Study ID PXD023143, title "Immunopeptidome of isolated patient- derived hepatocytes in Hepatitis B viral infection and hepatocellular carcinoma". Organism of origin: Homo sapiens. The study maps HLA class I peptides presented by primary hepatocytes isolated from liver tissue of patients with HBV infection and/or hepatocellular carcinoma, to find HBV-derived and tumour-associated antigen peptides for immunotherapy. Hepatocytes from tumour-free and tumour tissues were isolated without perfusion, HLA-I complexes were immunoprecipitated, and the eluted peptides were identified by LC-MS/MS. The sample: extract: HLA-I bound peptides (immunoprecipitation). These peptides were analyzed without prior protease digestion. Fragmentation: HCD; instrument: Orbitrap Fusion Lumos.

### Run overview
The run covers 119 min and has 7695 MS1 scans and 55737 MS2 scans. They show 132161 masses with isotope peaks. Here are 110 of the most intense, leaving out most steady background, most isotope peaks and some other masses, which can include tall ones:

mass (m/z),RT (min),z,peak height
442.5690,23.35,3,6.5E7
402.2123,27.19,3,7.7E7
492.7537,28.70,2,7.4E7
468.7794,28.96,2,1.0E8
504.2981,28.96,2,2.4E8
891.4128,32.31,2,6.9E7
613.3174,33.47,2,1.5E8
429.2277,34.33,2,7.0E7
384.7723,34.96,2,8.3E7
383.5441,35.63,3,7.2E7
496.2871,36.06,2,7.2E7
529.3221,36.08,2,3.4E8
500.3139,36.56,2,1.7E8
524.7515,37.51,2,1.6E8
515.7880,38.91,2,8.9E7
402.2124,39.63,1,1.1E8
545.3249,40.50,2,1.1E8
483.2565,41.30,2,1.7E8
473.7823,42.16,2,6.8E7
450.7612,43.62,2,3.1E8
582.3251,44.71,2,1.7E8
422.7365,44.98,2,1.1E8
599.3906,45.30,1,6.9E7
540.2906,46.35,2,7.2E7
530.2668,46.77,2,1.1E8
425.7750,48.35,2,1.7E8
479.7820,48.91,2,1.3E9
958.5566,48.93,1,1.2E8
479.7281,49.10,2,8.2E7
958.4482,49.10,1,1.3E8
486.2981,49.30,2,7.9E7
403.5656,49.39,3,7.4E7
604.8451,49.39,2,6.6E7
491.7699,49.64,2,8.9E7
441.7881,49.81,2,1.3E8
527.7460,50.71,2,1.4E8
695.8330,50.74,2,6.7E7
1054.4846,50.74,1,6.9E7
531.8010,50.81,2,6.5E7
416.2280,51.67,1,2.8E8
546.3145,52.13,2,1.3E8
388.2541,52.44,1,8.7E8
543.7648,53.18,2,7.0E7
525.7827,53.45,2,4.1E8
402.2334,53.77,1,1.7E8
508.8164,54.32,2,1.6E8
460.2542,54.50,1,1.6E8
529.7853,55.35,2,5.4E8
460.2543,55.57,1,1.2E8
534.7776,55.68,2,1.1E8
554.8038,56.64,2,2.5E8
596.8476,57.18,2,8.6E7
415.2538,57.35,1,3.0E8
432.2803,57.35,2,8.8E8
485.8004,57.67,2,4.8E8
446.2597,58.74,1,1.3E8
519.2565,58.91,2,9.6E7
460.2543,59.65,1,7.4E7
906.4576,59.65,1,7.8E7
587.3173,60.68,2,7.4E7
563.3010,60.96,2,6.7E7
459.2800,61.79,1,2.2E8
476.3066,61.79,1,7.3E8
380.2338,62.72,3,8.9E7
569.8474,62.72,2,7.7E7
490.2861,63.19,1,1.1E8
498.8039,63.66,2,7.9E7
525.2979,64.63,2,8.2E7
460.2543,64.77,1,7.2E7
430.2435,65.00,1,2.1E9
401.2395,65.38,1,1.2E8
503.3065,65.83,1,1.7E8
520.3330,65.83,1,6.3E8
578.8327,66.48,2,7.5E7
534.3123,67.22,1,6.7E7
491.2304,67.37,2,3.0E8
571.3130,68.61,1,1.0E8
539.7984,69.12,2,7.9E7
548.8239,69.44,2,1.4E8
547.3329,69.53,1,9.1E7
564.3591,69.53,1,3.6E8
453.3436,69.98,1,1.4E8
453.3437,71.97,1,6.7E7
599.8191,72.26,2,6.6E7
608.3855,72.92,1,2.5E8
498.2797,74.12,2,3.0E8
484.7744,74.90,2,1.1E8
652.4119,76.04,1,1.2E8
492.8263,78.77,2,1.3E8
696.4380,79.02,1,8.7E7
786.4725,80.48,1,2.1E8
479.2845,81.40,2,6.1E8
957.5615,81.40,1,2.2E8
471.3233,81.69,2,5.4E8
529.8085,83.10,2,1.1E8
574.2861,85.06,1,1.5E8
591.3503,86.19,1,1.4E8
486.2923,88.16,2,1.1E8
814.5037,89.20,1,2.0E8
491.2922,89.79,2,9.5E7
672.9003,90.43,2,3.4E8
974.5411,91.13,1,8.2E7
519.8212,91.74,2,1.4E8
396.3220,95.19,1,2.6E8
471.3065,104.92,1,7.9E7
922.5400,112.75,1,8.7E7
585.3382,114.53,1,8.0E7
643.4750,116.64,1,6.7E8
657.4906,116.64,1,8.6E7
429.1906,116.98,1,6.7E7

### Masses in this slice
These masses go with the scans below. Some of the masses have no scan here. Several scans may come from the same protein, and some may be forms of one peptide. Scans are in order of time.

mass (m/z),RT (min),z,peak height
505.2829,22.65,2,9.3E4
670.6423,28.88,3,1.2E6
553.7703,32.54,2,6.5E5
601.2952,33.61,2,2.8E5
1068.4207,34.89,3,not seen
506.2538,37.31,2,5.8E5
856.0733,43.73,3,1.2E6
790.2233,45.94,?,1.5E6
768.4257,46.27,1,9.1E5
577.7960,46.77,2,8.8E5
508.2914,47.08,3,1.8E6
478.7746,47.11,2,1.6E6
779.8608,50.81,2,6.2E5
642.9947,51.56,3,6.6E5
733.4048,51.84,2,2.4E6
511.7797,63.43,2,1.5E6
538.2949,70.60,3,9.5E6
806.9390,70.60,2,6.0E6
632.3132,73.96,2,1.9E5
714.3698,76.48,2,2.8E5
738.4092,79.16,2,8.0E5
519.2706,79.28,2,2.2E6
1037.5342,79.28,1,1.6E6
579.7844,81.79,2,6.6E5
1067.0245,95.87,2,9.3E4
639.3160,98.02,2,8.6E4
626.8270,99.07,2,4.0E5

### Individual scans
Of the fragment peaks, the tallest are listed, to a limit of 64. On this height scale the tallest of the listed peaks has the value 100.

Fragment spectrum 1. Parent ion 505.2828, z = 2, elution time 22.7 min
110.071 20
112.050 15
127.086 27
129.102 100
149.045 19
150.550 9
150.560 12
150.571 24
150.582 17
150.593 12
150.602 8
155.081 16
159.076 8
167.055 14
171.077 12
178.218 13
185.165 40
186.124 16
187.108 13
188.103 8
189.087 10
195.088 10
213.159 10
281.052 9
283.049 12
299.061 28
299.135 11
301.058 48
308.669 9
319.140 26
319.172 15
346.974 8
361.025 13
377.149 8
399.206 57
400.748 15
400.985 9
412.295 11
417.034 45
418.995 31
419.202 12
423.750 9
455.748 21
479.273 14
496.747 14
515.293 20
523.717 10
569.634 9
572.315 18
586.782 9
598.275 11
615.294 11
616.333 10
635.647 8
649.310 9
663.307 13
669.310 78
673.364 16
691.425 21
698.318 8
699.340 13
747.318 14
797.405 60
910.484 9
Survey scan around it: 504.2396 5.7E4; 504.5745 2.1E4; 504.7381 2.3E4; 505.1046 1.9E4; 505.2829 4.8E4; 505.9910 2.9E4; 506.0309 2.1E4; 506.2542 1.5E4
Top hit: VLKAAAHHY
Match probability: 0.99
Peaks accounted for: 319.140 [y2 +HY], 598.275 [y5 +AAH], 669.310 [y6 +A], 797.405 [y7 +K], 399.206 [y7^2], 910.484 [y8 +L], 455.748 [y8^2], 213.159 [b2 +VL], 412.295 [b4 +KA], 691.425 [b7 +AAH], 185.165 [a2], 110.071 [Imm-H]

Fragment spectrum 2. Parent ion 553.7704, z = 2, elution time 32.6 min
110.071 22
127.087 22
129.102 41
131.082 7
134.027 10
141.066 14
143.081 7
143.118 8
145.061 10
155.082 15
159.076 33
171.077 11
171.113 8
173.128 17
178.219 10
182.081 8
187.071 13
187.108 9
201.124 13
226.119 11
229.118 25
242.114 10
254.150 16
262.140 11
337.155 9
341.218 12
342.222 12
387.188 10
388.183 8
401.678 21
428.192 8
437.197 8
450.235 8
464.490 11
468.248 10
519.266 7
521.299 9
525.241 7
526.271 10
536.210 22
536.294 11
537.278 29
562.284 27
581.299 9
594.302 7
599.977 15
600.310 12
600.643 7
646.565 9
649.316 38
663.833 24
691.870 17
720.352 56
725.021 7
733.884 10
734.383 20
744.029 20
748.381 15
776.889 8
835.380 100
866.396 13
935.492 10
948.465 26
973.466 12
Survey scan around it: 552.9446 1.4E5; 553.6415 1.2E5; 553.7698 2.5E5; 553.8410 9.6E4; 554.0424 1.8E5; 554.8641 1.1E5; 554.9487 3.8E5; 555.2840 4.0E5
Top hit: ASLDASSNVDK
Match probability: 0.99
Peaks accounted for: 262.140 [y2 +DK], 562.284 [y5 +SNV], 649.316 [y6 +S], 720.352 [y7 +A], 835.380 [y8 +D], 948.465 [y9 +L], 159.076 [b2 +AS], 387.188 [b4 +LD], 129.102 [y1-H2O], 141.066 [b2-H2O], 254.150 [b3-H2O], 131.082 [a2], 388.183 [SSNV internal]

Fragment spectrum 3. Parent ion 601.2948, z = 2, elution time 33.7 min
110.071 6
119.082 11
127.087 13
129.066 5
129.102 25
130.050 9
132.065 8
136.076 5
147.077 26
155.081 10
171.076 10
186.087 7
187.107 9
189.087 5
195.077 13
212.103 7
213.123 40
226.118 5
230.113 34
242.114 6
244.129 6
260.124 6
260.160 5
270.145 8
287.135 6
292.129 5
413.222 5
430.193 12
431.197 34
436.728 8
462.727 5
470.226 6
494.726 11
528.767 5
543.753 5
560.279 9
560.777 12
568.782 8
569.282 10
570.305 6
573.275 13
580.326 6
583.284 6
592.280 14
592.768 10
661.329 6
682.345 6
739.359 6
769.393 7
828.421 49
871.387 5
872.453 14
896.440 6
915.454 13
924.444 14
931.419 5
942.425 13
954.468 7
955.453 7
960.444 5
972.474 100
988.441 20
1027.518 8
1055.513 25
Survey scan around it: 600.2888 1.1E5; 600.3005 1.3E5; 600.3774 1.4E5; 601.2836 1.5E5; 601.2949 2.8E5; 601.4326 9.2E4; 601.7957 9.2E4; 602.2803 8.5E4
Top hit: TQGSPERDALQ
Match probability: 0.98
Peaks accounted for: 147.077 [y1 +Q], 260.160 [y2 +L], 828.421 [y7], 915.454 [y8 +S], 972.474 [y9 +G], 230.113 [b2 +TQ], 287.135 [b3 +G], 871.387 [b8], 942.425 [b9 +A], 1055.513 [b10 +L], 129.066 [y1-H2O], 130.050 [y1-NH3], 954.468 [y9-H2O], 955.453 [y9-NH3], 212.103 [b2-H2O], 1027.518 [a10], 186.087 [QG internal], 242.114 [GSP internal]

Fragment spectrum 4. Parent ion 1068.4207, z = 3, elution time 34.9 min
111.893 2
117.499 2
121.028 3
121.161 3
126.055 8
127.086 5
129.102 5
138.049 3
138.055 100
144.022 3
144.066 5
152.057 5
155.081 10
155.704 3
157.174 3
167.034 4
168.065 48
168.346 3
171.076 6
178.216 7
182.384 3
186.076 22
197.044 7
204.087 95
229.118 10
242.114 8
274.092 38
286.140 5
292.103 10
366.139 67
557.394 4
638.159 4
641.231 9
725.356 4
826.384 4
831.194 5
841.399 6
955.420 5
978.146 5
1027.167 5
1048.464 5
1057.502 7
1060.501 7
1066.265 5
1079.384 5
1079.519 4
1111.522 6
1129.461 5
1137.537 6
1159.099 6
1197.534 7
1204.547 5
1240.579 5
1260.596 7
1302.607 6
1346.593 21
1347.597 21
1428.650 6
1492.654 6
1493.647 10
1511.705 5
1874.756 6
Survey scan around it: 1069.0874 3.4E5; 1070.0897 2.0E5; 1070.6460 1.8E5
Top hit: no confident match

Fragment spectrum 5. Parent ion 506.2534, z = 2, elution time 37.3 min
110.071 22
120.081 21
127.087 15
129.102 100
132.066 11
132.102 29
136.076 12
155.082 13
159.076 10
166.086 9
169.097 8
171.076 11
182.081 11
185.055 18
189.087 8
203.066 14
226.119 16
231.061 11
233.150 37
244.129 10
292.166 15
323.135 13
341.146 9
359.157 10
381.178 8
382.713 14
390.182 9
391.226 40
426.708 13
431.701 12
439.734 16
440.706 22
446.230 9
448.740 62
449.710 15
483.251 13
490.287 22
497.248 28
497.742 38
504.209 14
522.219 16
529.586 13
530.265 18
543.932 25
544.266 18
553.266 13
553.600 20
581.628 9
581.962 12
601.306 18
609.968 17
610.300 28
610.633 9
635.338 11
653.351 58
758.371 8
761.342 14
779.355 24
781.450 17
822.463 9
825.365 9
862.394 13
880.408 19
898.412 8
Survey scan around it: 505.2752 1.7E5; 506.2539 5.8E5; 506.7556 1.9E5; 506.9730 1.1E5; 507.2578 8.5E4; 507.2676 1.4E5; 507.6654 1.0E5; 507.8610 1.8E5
Top hit: DDKYKETL
Match probability: 0.99
Peaks accounted for: 132.102 [y1 +L], 233.150 [y2 +T], 490.287 [y4 +KE], 653.351 [y5 +Y], 781.450 [y6 +K], 391.226 [y6^2], 448.740 [y7^2 +D], 231.061 [b2 +DD], 359.157 [b3 +K], 522.219 [b4 +Y], 779.355 [b6 +KE], 390.182 [b6^2], 880.408 [b7 +T], 440.706 [b7^2], 635.338 [y5-H2O], 382.713 [y6-NH3^2], 439.734 [y7-H2O^2], 341.146 [b3-H2O], 504.209 [b4-H2O], 761.342 [b6-H2O], 381.178 [b6-H2O^2], 862.394 [b7-H2O], 431.701 [b7-H2O^2], 203.066 [a2], 497.248 [prec-H2O^2], 497.742 [prec-NH3^2], 244.129 [DK internal], 292.166 [KY internal], 136.076 [Imm-Y]

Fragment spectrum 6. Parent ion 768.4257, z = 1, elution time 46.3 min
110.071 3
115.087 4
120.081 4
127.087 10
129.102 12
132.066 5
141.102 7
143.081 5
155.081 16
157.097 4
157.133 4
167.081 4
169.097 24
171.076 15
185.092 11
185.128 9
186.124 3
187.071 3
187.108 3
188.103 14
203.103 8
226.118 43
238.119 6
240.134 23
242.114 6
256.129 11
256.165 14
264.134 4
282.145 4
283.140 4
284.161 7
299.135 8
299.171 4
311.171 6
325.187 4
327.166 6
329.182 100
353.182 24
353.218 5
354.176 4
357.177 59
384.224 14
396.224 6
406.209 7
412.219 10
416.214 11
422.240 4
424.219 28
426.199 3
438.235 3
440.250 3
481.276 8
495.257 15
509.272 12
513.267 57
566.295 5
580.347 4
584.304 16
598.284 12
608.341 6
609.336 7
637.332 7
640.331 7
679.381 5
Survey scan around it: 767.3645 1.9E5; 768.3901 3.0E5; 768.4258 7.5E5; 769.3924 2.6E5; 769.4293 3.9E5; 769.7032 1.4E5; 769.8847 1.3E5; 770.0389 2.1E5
Top hit: ALAPSPAAA
Match probability: 0.99
Peaks accounted for: 329.182 [y4], 416.214 [y5 +S], 513.267 [y6 +P], 584.304 [y7 +A], 185.128 [b2 +AL], 256.165 [b3 +A], 353.218 [b4 +P], 440.250 [b5 +S], 608.341 [b7 +PA], 679.381 [b8 +A], 143.081 [y2-H2O], 311.171 [y4-H2O], 495.257 [y6-H2O], 566.295 [y7-H2O], 422.240 [b5-H2O], 157.133 [a2], 580.347 [a7], 238.119 [APS-H2O internal], 240.134 [PAA internal], 256.129 [APS internal], 264.134 [PSP-H2O internal], 282.145 [PSP internal], 327.166 [SPAA internal], 353.182 [APSP internal], 424.219 [PSPAA internal]

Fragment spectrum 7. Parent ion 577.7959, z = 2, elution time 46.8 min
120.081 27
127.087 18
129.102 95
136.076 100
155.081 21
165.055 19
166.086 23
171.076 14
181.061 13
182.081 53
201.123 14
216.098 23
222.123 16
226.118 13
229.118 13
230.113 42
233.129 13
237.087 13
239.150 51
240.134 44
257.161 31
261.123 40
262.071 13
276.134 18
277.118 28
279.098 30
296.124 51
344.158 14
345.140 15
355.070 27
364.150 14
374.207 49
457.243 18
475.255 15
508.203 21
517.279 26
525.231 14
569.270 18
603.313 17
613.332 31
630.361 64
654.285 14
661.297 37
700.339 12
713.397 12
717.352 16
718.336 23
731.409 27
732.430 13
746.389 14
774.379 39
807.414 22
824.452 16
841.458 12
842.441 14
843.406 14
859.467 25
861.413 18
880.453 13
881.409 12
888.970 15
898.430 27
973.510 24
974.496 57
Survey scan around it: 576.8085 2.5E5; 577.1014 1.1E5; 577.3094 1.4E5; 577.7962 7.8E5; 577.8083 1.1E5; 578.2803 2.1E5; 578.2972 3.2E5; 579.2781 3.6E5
Top hit: KQPYITQNY
Match probability: 0.99
Peaks accounted for: 182.081 [y1 +Y], 296.124 [y2 +N], 525.231 [y4 +TQ], 898.430 [y7 +PYI], 257.161 [b2 +KQ], 517.279 [b4 +PY], 630.361 [b5 +I], 731.409 [b6 +T], 859.467 [b7 +Q], 973.510 [b8 +N], 279.098 [y2-NH3], 508.203 [y4-NH3], 881.409 [y7-NH3], 239.150 [b2-H2O], 240.134 [b2-NH3], 613.332 [b5-NH3], 713.397 [b6-H2O], 841.458 [b7-H2O], 842.441 [b7-NH3], 226.118 [QP internal], 230.113 [TQ internal], 233.129 [PY-CO internal], 261.123 [PY internal], 344.158 [TQN internal], 374.207 [PYI internal], 457.243 [ITQN internal], 475.255 [PYIT internal], 603.313 [PYITQ internal], 717.352 [PYITQN internal], 136.076 [Imm-Y]

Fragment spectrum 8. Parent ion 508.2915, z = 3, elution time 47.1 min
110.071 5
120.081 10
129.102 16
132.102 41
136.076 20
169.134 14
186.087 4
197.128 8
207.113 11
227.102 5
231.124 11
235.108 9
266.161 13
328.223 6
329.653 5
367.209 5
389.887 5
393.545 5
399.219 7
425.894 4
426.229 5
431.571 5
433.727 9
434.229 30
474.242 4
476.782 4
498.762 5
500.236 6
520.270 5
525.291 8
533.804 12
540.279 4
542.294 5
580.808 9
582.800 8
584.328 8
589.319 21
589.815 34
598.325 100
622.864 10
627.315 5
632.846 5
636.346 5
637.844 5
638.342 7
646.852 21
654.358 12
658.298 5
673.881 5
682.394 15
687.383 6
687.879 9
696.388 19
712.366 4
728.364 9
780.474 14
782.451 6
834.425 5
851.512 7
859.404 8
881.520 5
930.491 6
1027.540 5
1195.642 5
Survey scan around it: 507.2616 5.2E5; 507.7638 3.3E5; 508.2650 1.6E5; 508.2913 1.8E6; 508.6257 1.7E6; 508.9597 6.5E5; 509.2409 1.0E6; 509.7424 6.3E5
Top hit: KHTSSLKVANEPVL
Match probability: 0.99
Peaks accounted for: 132.102 [y1 +L], 328.223 [y3 +PV], 266.161 [b2 +KH], 367.209 [b3 +T], 654.358 [b6 +SSL], 782.451 [b7 +K], 881.520 [b8 +V], 476.782 [b9^2 +A], 533.804 [b10^2 +N], 1195.642 [b11 +E], 598.325 [b11^2], 646.852 [b12^2 +P], 696.388 [b13^2 +V], 636.346 [b6-H2O], 525.291 [b10-NH3^2], 589.319 [b11-H2O^2], 589.815 [b11-NH3^2], 637.844 [b12-H2O^2], 638.342 [b12-NH3^2], 687.383 [b13-H2O^2], 687.879 [b13-NH3^2], 169.134 [PV-CO internal], 186.087 [AN internal], 197.128 [PV internal], 227.102 [EP internal], 110.071 [Imm-H]

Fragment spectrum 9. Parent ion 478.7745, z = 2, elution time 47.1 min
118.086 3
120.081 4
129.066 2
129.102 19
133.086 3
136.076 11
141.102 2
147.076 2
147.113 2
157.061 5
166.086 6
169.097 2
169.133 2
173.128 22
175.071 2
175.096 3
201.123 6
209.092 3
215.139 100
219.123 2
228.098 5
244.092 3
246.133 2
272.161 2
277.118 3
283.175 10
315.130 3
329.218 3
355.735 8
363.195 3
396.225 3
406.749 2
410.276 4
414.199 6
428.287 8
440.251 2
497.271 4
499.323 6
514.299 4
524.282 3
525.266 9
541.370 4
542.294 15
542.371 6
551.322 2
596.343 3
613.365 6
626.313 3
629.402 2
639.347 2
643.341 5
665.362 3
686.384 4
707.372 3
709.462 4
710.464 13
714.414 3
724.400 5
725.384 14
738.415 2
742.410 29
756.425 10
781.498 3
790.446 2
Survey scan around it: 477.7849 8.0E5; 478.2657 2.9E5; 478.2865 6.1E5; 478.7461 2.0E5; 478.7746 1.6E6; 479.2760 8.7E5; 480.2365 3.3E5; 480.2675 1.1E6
Top hit: SLKVANEPV
Match probability: 0.99
Peaks accounted for: 118.086 [y1 +V], 215.139 [y2 +P], 756.425 [y7], 201.123 [b2 +SL], 329.218 [b3 +K], 428.287 [b4 +V], 499.323 [b5 +A], 613.365 [b6 +N], 742.410 [b7 +E], 738.415 [y7-H2O], 410.276 [b4-H2O], 596.343 [b6-NH3], 724.400 [b7-H2O], 725.384 [b7-NH3], 363.195 [b7-NH3^2], 173.128 [a2], 714.414 [a7], 244.092 [NE internal], 315.130 [ANE internal], 414.199 [VANE internal]

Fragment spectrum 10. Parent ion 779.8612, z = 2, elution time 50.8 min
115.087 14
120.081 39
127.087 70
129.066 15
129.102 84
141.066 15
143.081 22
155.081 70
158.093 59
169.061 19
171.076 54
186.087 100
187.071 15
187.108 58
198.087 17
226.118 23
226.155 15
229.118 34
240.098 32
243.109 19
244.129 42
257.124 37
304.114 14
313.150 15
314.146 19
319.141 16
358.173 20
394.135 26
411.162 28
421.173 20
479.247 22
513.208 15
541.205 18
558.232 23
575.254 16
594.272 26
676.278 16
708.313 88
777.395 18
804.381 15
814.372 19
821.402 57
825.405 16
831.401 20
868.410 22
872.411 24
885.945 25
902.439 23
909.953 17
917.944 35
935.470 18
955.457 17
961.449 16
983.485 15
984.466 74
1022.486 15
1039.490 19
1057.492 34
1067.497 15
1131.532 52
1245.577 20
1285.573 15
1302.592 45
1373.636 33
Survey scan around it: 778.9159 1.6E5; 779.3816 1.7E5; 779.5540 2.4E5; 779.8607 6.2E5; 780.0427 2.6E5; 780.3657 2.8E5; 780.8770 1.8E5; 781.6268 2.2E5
Top hit: NAAGNFYINDKSTGS
Match probability: 0.99
Peaks accounted for: 479.247 [y5], 594.272 [y6 +D], 708.313 [y7 +N], 821.402 [y8 +I], 984.466 [y9 +Y], 1131.532 [y10 +F], 1245.577 [y11 +N], 1302.592 [y12 +G], 1373.636 [y13 +A], 186.087 [b2 +NA], 257.124 [b3 +A], 314.146 [b4 +G], 575.254 [b6 +NF], 804.381 [y8-NH3], 1285.573 [y12-NH3], 169.061 [b2-NH3], 240.098 [b3-NH3], 411.162 [b5-NH3], 558.232 [b6-NH3], 158.093 [a2], 115.087 [AA-CO internal], 129.066 [AG internal], 143.081 [AA internal], 243.109 [AGN internal], 244.129 [DK internal], 319.141 [GNF internal], 358.173 [NDK internal], 120.081 [Imm-F]

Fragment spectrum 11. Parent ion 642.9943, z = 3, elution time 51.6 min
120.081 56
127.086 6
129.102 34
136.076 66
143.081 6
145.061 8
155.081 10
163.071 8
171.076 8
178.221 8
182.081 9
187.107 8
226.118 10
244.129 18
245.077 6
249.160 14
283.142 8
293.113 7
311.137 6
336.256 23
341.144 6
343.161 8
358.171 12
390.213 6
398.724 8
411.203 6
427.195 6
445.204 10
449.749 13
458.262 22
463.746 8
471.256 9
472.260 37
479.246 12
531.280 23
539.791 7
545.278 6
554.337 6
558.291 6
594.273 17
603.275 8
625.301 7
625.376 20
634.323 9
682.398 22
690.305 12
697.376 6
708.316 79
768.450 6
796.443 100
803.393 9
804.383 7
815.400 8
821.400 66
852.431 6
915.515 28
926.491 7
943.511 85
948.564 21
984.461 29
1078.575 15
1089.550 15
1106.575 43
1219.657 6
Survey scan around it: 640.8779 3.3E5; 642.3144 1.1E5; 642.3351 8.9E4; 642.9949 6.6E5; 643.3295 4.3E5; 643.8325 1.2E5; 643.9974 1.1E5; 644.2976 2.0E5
Against scan 10, this peptide measures about 368.25 Da heavier. The peaks in common include that scan's y5, y6, y7, y8 and y9. Shifted by that mass: that scan's b2 to 554.337 (b5 here), b3 to 625.376 (b6 here), b4 to 682.398 (b7 here), b6 to 943.511 (b9 here).
Top hit: VLRNAAGNFYINDKSTGS
Match probability: 0.99
Peaks accounted for: 163.071 [y2 +GS], 479.246 [y5 +KST], 594.273 [y6 +D], 708.316 [y7 +N], 821.400 [y8 +I], 411.203 [y8^2], 984.461 [y9 +Y], 554.337 [b5], 625.376 [b6 +A], 682.398 [b7 +G], 796.443 [b8 +N], 398.724 [b8^2], 943.511 [b9 +F], 472.260 [b9^2], 1106.575 [b10 +Y], 1219.657 [b11 +I], 145.061 [y2-H2O], 690.305 [y7-H2O], 803.393 [y8-H2O], 390.213 [b8-NH3^2], 926.491 [b9-NH3], 463.746 [b9-NH3^2], 1089.550 [b10-NH3], 545.278 [b10-NH3^2], 768.450 [a8], 915.515 [a9], 1078.575 [a10], 143.081 [AA internal], 244.129 [DK internal], 283.142 [FY-CO internal], 311.137 [FY internal], 343.161 [IND internal], 358.171 [NDK internal], 445.204 [NDKS internal], 471.256 [INDK internal], 120.081 [Imm-F], 136.076 [Imm-Y]

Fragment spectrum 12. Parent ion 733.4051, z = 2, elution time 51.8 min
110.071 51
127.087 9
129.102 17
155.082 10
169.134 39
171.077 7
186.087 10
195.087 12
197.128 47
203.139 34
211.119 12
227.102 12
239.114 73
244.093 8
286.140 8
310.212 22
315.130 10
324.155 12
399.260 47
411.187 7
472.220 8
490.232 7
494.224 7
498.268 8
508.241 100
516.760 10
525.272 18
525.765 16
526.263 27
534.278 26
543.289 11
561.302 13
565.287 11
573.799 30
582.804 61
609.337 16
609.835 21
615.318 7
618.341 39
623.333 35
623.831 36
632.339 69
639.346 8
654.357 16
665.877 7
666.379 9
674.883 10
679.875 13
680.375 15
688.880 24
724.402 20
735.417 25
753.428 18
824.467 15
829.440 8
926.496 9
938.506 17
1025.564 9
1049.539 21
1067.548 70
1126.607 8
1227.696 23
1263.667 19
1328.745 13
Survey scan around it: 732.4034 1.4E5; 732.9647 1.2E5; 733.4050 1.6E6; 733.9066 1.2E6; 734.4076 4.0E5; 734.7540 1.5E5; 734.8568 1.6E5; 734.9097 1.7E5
Top hit: HTSSLKVANEPVLA
Match probability: 0.99
Peaks accounted for: 203.139 [y2 +LA], 399.260 [y4 +PV], 1227.696 [y12], 1328.745 [y13 +T], 239.114 [b2 +HT], 526.263 [b5 +SSL], 654.357 [b6 +K], 753.428 [b7 +V], 824.467 [b8 +A], 938.506 [b9 +N], 1067.548 [b10 +E], 534.278 [b10^2], 582.804 [b11^2 +P], 1263.667 [b12 +V], 632.339 [b12^2], 688.880 [b13^2 +L], 735.417 [b7-H2O], 1049.539 [b10-H2O], 525.272 [b10-H2O^2], 525.765 [b10-NH3^2], 573.799 [b11-H2O^2], 623.333 [b12-H2O^2], 623.831 [b12-NH3^2], 679.875 [b13-H2O^2], 211.119 [a2], 498.268 [a5], 724.402 [prec-H2O^2], 169.134 [PV-CO internal], 186.087 [AN internal], 197.128 [PV internal], 227.102 [EP internal], 244.093 [NE internal], 310.212 [PVL internal], 315.130 [ANE internal], 110.071 [Imm-H], 680.375 [b13-H2O^2 iso1]

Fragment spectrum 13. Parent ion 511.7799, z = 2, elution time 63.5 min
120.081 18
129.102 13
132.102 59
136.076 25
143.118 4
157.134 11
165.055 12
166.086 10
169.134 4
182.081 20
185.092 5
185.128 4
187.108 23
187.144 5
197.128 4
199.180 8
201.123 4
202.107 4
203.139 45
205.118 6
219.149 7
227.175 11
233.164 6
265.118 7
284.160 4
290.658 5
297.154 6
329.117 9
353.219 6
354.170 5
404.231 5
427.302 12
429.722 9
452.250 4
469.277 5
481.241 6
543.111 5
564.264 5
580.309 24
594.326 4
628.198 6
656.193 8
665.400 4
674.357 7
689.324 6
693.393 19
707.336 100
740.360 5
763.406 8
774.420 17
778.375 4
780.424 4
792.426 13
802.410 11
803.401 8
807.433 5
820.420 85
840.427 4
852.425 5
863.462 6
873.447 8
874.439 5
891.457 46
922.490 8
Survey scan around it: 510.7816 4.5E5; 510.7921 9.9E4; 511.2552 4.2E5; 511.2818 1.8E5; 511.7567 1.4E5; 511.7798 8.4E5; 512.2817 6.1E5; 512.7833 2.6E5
Top hit: KQFTSDIAL
Match probability: 0.99
Peaks accounted for: 132.102 [y1 +L], 203.139 [y2 +A], 404.231 [b3 +KQF], 707.336 [b6 +TSD], 354.170 [b6^2], 820.420 [b7 +I], 891.457 [b8 +A], 185.128 [y2-H2O], 689.324 [b6-H2O], 802.410 [b7-H2O], 803.401 [b7-NH3], 873.447 [b8-H2O], 874.439 [b8-NH3], 792.426 [a7], 863.462 [a8], 120.081 [Imm-F]
Probably co-isolated: VPSPAQIM[Oxidation]Y (2+, m/z 511.25): 182.081 [y1], 197.128 [b2], 284.160 [b3], 329.117 [y2], 452.250 [b5], 580.309 [b6], 693.393 [b7], 840.427 [b8]

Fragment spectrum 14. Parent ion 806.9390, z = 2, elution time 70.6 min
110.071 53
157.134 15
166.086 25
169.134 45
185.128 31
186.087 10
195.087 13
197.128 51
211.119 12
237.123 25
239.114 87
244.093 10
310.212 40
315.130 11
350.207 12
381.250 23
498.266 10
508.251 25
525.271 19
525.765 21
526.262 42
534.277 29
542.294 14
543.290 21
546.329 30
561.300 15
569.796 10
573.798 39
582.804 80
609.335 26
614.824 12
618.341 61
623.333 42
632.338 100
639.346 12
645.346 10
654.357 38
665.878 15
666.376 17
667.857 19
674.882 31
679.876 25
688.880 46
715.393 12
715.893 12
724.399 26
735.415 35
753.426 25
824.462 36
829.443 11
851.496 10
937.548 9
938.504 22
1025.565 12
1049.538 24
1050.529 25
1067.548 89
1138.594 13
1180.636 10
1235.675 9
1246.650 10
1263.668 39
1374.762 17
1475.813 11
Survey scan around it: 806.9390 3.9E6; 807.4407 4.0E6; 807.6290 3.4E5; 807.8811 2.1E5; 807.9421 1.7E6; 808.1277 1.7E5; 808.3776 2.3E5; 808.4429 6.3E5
Relative to scan 12, this peptide measures about 147.07 Da heavier. Recurring here: scan 12's b8, b9, b10, b10^2, b11^2, b12, b12^2 and b13^2. Moved by the same mass: scan 12's y2 to 350.207 (y3 here), y4 to 546.329 (y5 here), y12 to 1374.762 (y13 here), y13 to 1475.813 (y14 here).
Top hit: HTSSLKVANEPVLAF
Match probability: 0.99
Peaks accounted for: 166.086 [y1 +F], 237.123 [y2 +A], 350.207 [y3 +L], 546.329 [y5 +PV], 1374.762 [y13], 1475.813 [y14 +T], 239.114 [b2 +HT], 526.262 [b5 +SSL], 654.357 [b6 +K], 753.426 [b7 +V], 824.462 [b8 +A], 938.504 [b9 +N], 1067.548 [b10 +E], 534.277 [b10^2], 582.804 [b11^2 +P], 1263.668 [b12 +V], 632.338 [b12^2], 688.880 [b13^2 +L], 724.399 [b14^2 +A], 508.251 [b5-H2O], 735.415 [b7-H2O], 1049.538 [b10-H2O], 1050.529 [b10-NH3], 525.271 [b10-H2O^2], 525.765 [b10-NH3^2], 573.798 [b11-H2O^2], 1246.650 [b12-NH3], 623.333 [b12-H2O^2], 679.876 [b13-H2O^2], 715.393 [b14-H2O^2], 715.893 [b14-NH3^2], 211.119 [a2], 498.266 [a5], 1235.675 [a12], 157.134 [LA-CO internal], 169.134 [PV-CO internal], 185.128 [LA internal], 186.087 [AN internal], 197.128 [PV internal], 244.093 [NE internal], 310.212 [PVL internal], 315.130 [ANE internal], 381.250 [PVLA internal], 110.071 [Imm-H]

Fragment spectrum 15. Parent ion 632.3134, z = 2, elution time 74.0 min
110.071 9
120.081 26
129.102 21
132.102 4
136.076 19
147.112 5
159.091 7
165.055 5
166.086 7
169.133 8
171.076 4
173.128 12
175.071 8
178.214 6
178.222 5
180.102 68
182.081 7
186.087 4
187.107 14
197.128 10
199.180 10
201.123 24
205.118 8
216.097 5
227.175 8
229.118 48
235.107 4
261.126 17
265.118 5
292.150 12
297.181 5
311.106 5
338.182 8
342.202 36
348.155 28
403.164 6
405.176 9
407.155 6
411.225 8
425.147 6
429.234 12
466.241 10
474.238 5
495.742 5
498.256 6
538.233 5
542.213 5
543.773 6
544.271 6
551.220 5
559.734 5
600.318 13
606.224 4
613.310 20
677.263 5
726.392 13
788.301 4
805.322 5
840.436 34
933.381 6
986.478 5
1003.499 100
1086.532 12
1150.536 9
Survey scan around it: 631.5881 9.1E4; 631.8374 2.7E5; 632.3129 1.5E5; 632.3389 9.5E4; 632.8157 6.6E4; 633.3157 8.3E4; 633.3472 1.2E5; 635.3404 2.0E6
Top hit: IM[Oxidation]YNLFQRY
Match probability: 0.99
Peaks accounted for: 182.081 [y1 +Y], 338.182 [y2 +R], 466.241 [y3 +Q], 613.310 [y4 +F], 726.392 [y5 +L], 840.436 [y6 +N], 1003.499 [y7 +Y], 1150.536 [y8 +M[Oxidation]], 261.126 [b2 +IM[Oxidation]], 538.233 [b4 +YN], 986.478 [y7-NH3], 1086.532 [y8-CH4SO], 197.128 [b2-CH4SO], 474.238 [b4-CH4SO], 600.318 [prec-CH4SO^2], 425.147 [M[Oxidation]YN internal], 120.081 [Imm-F], 136.076 [Imm-Y]

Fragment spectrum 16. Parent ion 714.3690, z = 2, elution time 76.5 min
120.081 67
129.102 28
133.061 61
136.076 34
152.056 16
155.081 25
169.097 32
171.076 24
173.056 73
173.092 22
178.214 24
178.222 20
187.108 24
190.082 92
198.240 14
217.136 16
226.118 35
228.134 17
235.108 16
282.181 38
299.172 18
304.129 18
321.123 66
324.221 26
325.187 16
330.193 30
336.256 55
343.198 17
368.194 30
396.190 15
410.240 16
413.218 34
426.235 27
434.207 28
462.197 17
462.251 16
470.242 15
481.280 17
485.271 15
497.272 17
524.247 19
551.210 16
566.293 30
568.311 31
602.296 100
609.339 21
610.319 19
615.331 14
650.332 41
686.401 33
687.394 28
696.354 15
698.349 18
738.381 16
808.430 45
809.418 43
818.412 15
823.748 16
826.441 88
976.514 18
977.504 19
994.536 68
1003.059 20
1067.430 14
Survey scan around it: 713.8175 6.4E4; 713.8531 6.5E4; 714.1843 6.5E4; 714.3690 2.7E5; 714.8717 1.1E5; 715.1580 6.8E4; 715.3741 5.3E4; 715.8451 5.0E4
Top hit: TAIGGNLAGAPALMGN
Match probability: 0.90
Peaks accounted for: 133.061 [y1 +N], 190.082 [y2 +G], 321.123 [y3 +M], 434.207 [y4 +L], 602.296 [y6 +PA], 173.092 [b2 +TA], 343.198 [b4 +IG], 826.441 [b10], 994.536 [b12 +PA], 173.056 [y2-NH3], 155.081 [b2-H2O], 325.187 [b4-H2O], 609.339 [b7-H2O], 610.319 [b7-NH3], 738.381 [b9-NH3], 808.430 [b10-H2O], 809.418 [b10-NH3], 976.514 [b12-H2O], 977.504 [b12-NH3], 169.097 [AP internal], 226.118 [GAP internal], 228.134 [NL internal], 282.181 [PAL internal], 299.172 [NLA internal], 470.242 [PALMG internal]

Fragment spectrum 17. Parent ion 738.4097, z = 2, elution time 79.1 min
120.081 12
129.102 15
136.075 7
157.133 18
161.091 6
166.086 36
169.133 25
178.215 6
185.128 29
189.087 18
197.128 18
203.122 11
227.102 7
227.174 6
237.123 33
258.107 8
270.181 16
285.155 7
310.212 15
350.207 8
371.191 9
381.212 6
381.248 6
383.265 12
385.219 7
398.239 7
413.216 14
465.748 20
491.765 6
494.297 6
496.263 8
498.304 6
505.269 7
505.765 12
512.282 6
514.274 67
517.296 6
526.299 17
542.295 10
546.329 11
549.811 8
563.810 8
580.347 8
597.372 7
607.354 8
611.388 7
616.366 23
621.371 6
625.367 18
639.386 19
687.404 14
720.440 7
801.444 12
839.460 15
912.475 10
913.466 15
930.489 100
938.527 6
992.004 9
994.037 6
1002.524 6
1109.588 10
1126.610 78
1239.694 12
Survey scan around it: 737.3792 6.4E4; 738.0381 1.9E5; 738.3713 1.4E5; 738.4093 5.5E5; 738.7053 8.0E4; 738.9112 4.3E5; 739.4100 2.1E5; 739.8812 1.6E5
Compared with scan 14, this peptide measures about 137.06 Da lighter. Shared peaks include scan 14's y1, y2, y3 and y5. Shifted by that mass: scan 14's b6 to 517.296 (b5 here), b7 to 616.366 (b6 here), b8 to 687.404 (b7 here), b9 to 801.444 (b8 here), b10 to 930.489 (b9 here).
Top hit: TSSLKVANEPVLAF
Match probability: 0.99
Peaks accounted for: 166.086 [y1 +F], 237.123 [y2 +A], 350.207 [y3 +L], 546.329 [y5 +PV], 189.087 [b2 +TS], 517.296 [b5 +SLK], 616.366 [b6 +V], 687.404 [b7 +A], 801.444 [b8 +N], 930.489 [b9 +E], 465.748 [b9^2], 514.274 [b10^2 +P], 1126.610 [b11 +V], 563.810 [b11^2], 1239.694 [b12 +L], 258.107 [b3-H2O], 371.191 [b4-H2O], 912.475 [b9-H2O], 913.466 [b9-NH3], 505.269 [b10-H2O^2], 505.765 [b10-NH3^2], 1109.588 [b11-NH3], 161.091 [a2], 157.133 [LA-CO internal], 169.133 [PV-CO internal], 185.128 [LA internal], 197.128 [PV internal], 227.102 [EP internal], 285.155 [VAN internal], 310.212 [PVL internal], 381.248 [PVLA internal], 120.081 [Imm-F]

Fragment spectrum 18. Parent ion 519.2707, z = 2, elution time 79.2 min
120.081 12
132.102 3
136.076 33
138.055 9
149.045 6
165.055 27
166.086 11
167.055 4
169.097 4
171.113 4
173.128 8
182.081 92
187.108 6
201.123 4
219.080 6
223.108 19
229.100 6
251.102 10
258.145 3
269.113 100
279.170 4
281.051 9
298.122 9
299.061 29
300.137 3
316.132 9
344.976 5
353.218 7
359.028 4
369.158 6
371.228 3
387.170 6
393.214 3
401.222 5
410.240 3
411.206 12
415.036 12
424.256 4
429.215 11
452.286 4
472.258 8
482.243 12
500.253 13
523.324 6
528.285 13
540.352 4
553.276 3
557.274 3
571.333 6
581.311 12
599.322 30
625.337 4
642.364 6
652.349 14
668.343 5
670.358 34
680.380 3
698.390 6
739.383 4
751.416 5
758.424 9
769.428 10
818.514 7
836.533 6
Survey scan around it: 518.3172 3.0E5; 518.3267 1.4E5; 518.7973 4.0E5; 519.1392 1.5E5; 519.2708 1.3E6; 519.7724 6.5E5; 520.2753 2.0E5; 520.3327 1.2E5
Top hit: APMSIVAVSY
Match probability: 0.99
Peaks accounted for: 182.081 [y1 +Y], 269.113 [y2 +S], 169.097 [b2 +AP], 300.137 [b3 +M], 387.170 [b4 +S], 500.253 [b5 +I], 599.322 [b6 +V], 670.358 [b7 +A], 769.428 [b8 +V], 251.102 [y2-H2O], 369.158 [b4-H2O], 482.243 [b5-H2O], 581.311 [b6-H2O], 652.349 [b7-H2O], 751.416 [b8-H2O], 472.258 [a5], 642.364 [a7], 171.113 [VA internal], 173.128 [SI-CO internal], 187.108 [VS internal], 201.123 [SI internal], 219.080 [MS internal], 229.100 [PM internal], 258.145 [AVS internal], 298.122 [PMS-H2O internal], 316.132 [PMS internal], 371.228 [SIVA internal], 429.215 [PMSI internal], 528.285 [PMSIV internal], 136.076 [Imm-Y]

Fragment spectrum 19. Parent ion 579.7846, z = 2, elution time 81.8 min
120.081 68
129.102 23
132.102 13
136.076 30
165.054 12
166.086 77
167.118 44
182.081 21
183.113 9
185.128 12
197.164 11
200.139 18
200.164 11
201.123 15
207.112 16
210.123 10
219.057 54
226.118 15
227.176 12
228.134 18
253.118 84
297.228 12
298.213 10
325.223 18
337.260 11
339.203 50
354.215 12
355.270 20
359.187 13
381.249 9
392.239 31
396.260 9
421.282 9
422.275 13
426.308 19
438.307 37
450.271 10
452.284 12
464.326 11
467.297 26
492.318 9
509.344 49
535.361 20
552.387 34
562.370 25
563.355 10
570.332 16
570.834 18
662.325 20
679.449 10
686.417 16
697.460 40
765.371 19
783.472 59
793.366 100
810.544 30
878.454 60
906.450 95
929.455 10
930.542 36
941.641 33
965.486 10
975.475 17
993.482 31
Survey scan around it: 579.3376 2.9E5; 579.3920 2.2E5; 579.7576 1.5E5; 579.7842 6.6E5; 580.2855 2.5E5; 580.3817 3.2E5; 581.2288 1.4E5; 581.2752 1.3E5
Top hit: TQREFMLSF
Match probability: 0.99
Peaks accounted for: 166.086 [y1 +F], 253.118 [y2 +S], 929.455 [y7], 662.325 [b5], 793.366 [b6 +M], 906.450 [b7 +L], 993.482 [b8 +S], 975.475 [b8-H2O], 765.371 [a6], 878.454 [a7], 965.486 [a8], 120.081 [Imm-F]

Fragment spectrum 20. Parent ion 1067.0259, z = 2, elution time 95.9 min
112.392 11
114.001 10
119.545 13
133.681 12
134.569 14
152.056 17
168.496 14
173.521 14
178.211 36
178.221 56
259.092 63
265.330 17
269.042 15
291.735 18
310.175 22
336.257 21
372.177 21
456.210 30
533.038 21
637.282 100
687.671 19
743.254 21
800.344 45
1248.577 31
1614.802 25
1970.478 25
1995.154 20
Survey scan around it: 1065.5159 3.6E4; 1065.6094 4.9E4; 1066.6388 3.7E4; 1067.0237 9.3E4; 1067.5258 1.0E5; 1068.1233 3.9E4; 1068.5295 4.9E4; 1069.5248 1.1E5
Top hit: EEIFGPVLSVYVYPDDKY
Match probability: 0.90
Peaks accounted for: 310.175 [y2 +KY], 637.282 [y5 +PDD], 800.344 [y6 +Y], 1248.577 [y10], 1614.802 [y14], 259.092 [b2 +EE], 372.177 [b3 +I], 456.210 [PDDK internal]

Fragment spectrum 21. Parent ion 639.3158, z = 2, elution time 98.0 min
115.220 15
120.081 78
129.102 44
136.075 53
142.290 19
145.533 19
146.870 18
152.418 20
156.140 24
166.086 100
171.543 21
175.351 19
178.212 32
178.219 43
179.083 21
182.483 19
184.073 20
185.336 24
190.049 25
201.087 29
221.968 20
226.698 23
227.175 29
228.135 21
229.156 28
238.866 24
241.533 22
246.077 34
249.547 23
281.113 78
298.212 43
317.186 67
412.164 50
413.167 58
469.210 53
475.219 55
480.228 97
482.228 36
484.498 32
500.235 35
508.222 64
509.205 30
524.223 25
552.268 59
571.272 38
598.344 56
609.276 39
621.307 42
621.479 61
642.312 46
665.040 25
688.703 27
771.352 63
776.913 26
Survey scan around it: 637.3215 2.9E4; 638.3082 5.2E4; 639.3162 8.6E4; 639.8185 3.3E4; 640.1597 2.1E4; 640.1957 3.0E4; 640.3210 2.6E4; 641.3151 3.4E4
Top hit: AEIDAAAELIDF
Match probability: 0.98
Peaks accounted for: 166.086 [y1 +F], 281.113 [y2 +D], 201.087 [b2 +AE], 500.235 [b5 +IDA], 571.272 [b6 +A], 642.312 [b7 +A], 771.352 [b8 +E], 482.228 [b5-H2O], 120.081 [Imm-F]

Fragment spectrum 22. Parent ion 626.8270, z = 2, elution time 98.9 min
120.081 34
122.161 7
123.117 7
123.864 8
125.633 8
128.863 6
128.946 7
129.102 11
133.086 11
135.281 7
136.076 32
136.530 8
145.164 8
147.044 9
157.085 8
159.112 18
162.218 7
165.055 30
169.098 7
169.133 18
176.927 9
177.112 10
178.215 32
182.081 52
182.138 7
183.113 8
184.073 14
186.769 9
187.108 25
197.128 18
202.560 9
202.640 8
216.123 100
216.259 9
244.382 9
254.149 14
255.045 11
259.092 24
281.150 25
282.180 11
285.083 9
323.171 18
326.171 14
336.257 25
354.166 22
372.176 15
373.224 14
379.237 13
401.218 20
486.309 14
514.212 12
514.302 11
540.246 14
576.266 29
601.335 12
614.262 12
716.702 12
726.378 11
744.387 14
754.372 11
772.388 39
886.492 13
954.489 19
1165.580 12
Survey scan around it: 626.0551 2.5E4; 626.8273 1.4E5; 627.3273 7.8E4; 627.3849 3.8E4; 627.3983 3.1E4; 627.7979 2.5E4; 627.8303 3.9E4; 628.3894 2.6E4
Top hit: EEIFGPVLSVY
Match probability: 0.98
Peaks accounted for: 182.081 [y1 +Y], 281.150 [y2 +V], 259.092 [b2 +EE], 372.176 [b3 +I], 576.266 [b5 +FG], 772.388 [b7 +PV], 354.166 [b3-H2O], 754.372 [b7-H2O], 954.489 [b9-H2O], 744.387 [a7], 254.149 [GPV internal], 401.218 [FGPV internal], 120.081 [Imm-F], 136.076 [Imm-Y]

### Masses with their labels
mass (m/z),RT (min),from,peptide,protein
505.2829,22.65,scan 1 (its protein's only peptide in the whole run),VLKAAAHHY,NDUFA8 (rests on one peptide)
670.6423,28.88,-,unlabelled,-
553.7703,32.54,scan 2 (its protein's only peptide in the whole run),ASLDASSNVDK,NFIL3 (rests on one peptide)
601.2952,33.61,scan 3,TQGSPERDALQ,ALDH4A1
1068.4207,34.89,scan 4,unlabelled,-
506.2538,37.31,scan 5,DDKYKETL,ALDH4A1
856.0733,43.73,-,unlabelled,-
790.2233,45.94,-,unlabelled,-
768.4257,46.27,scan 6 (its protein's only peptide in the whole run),ALAPSPAAA,PNRC1 (rests on one peptide)
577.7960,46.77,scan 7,KQPYITQNY,CD55
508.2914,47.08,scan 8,KHTSSLKVANEPVL,ALDH4A1
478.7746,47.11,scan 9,SLKVANEPV,ALDH4A1
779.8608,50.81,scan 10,NAAGNFYINDKSTGS,ALDH4A1
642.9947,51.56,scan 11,VLRNAAGNFYINDKSTGS,ALDH4A1
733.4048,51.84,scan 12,HTSSLKVANEPVLA,ALDH4A1
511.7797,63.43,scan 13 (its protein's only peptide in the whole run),KQFTSDIAL,ZYG11B (rests on one peptide)
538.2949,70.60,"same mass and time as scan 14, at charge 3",HTSSLKVANEPVLAF,ALDH4A1
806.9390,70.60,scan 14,HTSSLKVANEPVLAF,ALDH4A1
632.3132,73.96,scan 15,IM[Oxidation]YNLFQRY,MYO10
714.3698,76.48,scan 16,TAIGGNLAGAPALMGN,ALDH4A1
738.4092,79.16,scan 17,TSSLKVANEPVLAF,ALDH4A1
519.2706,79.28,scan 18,APMSIVAVSY,FPR1
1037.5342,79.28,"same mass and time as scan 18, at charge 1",APMSIVAVSY,FPR1
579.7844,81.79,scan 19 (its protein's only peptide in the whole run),TQREFMLSF,SMARCD1 (rests on one peptide)
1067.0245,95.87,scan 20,EEIFGPVLSVYVYPDDKY,ALDH4A1
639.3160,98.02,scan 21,AEIDAAAELIDF,ALDH4A1
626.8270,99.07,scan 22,EEIFGPVLSVY,ALDH4A1

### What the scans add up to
- Scans 3, 5, 8, 9, 10, 11, 12, 14, 16, 17, 20, 21 and 22: 13 peptides of Delta-1-pyrroline-5-carboxylate dehydrogenase, mitochondrial (ALDH4A1, P30038). These scans cover residues 25-51, 158-169, 213-228, 446-467 and 496-513 of its 563 residues.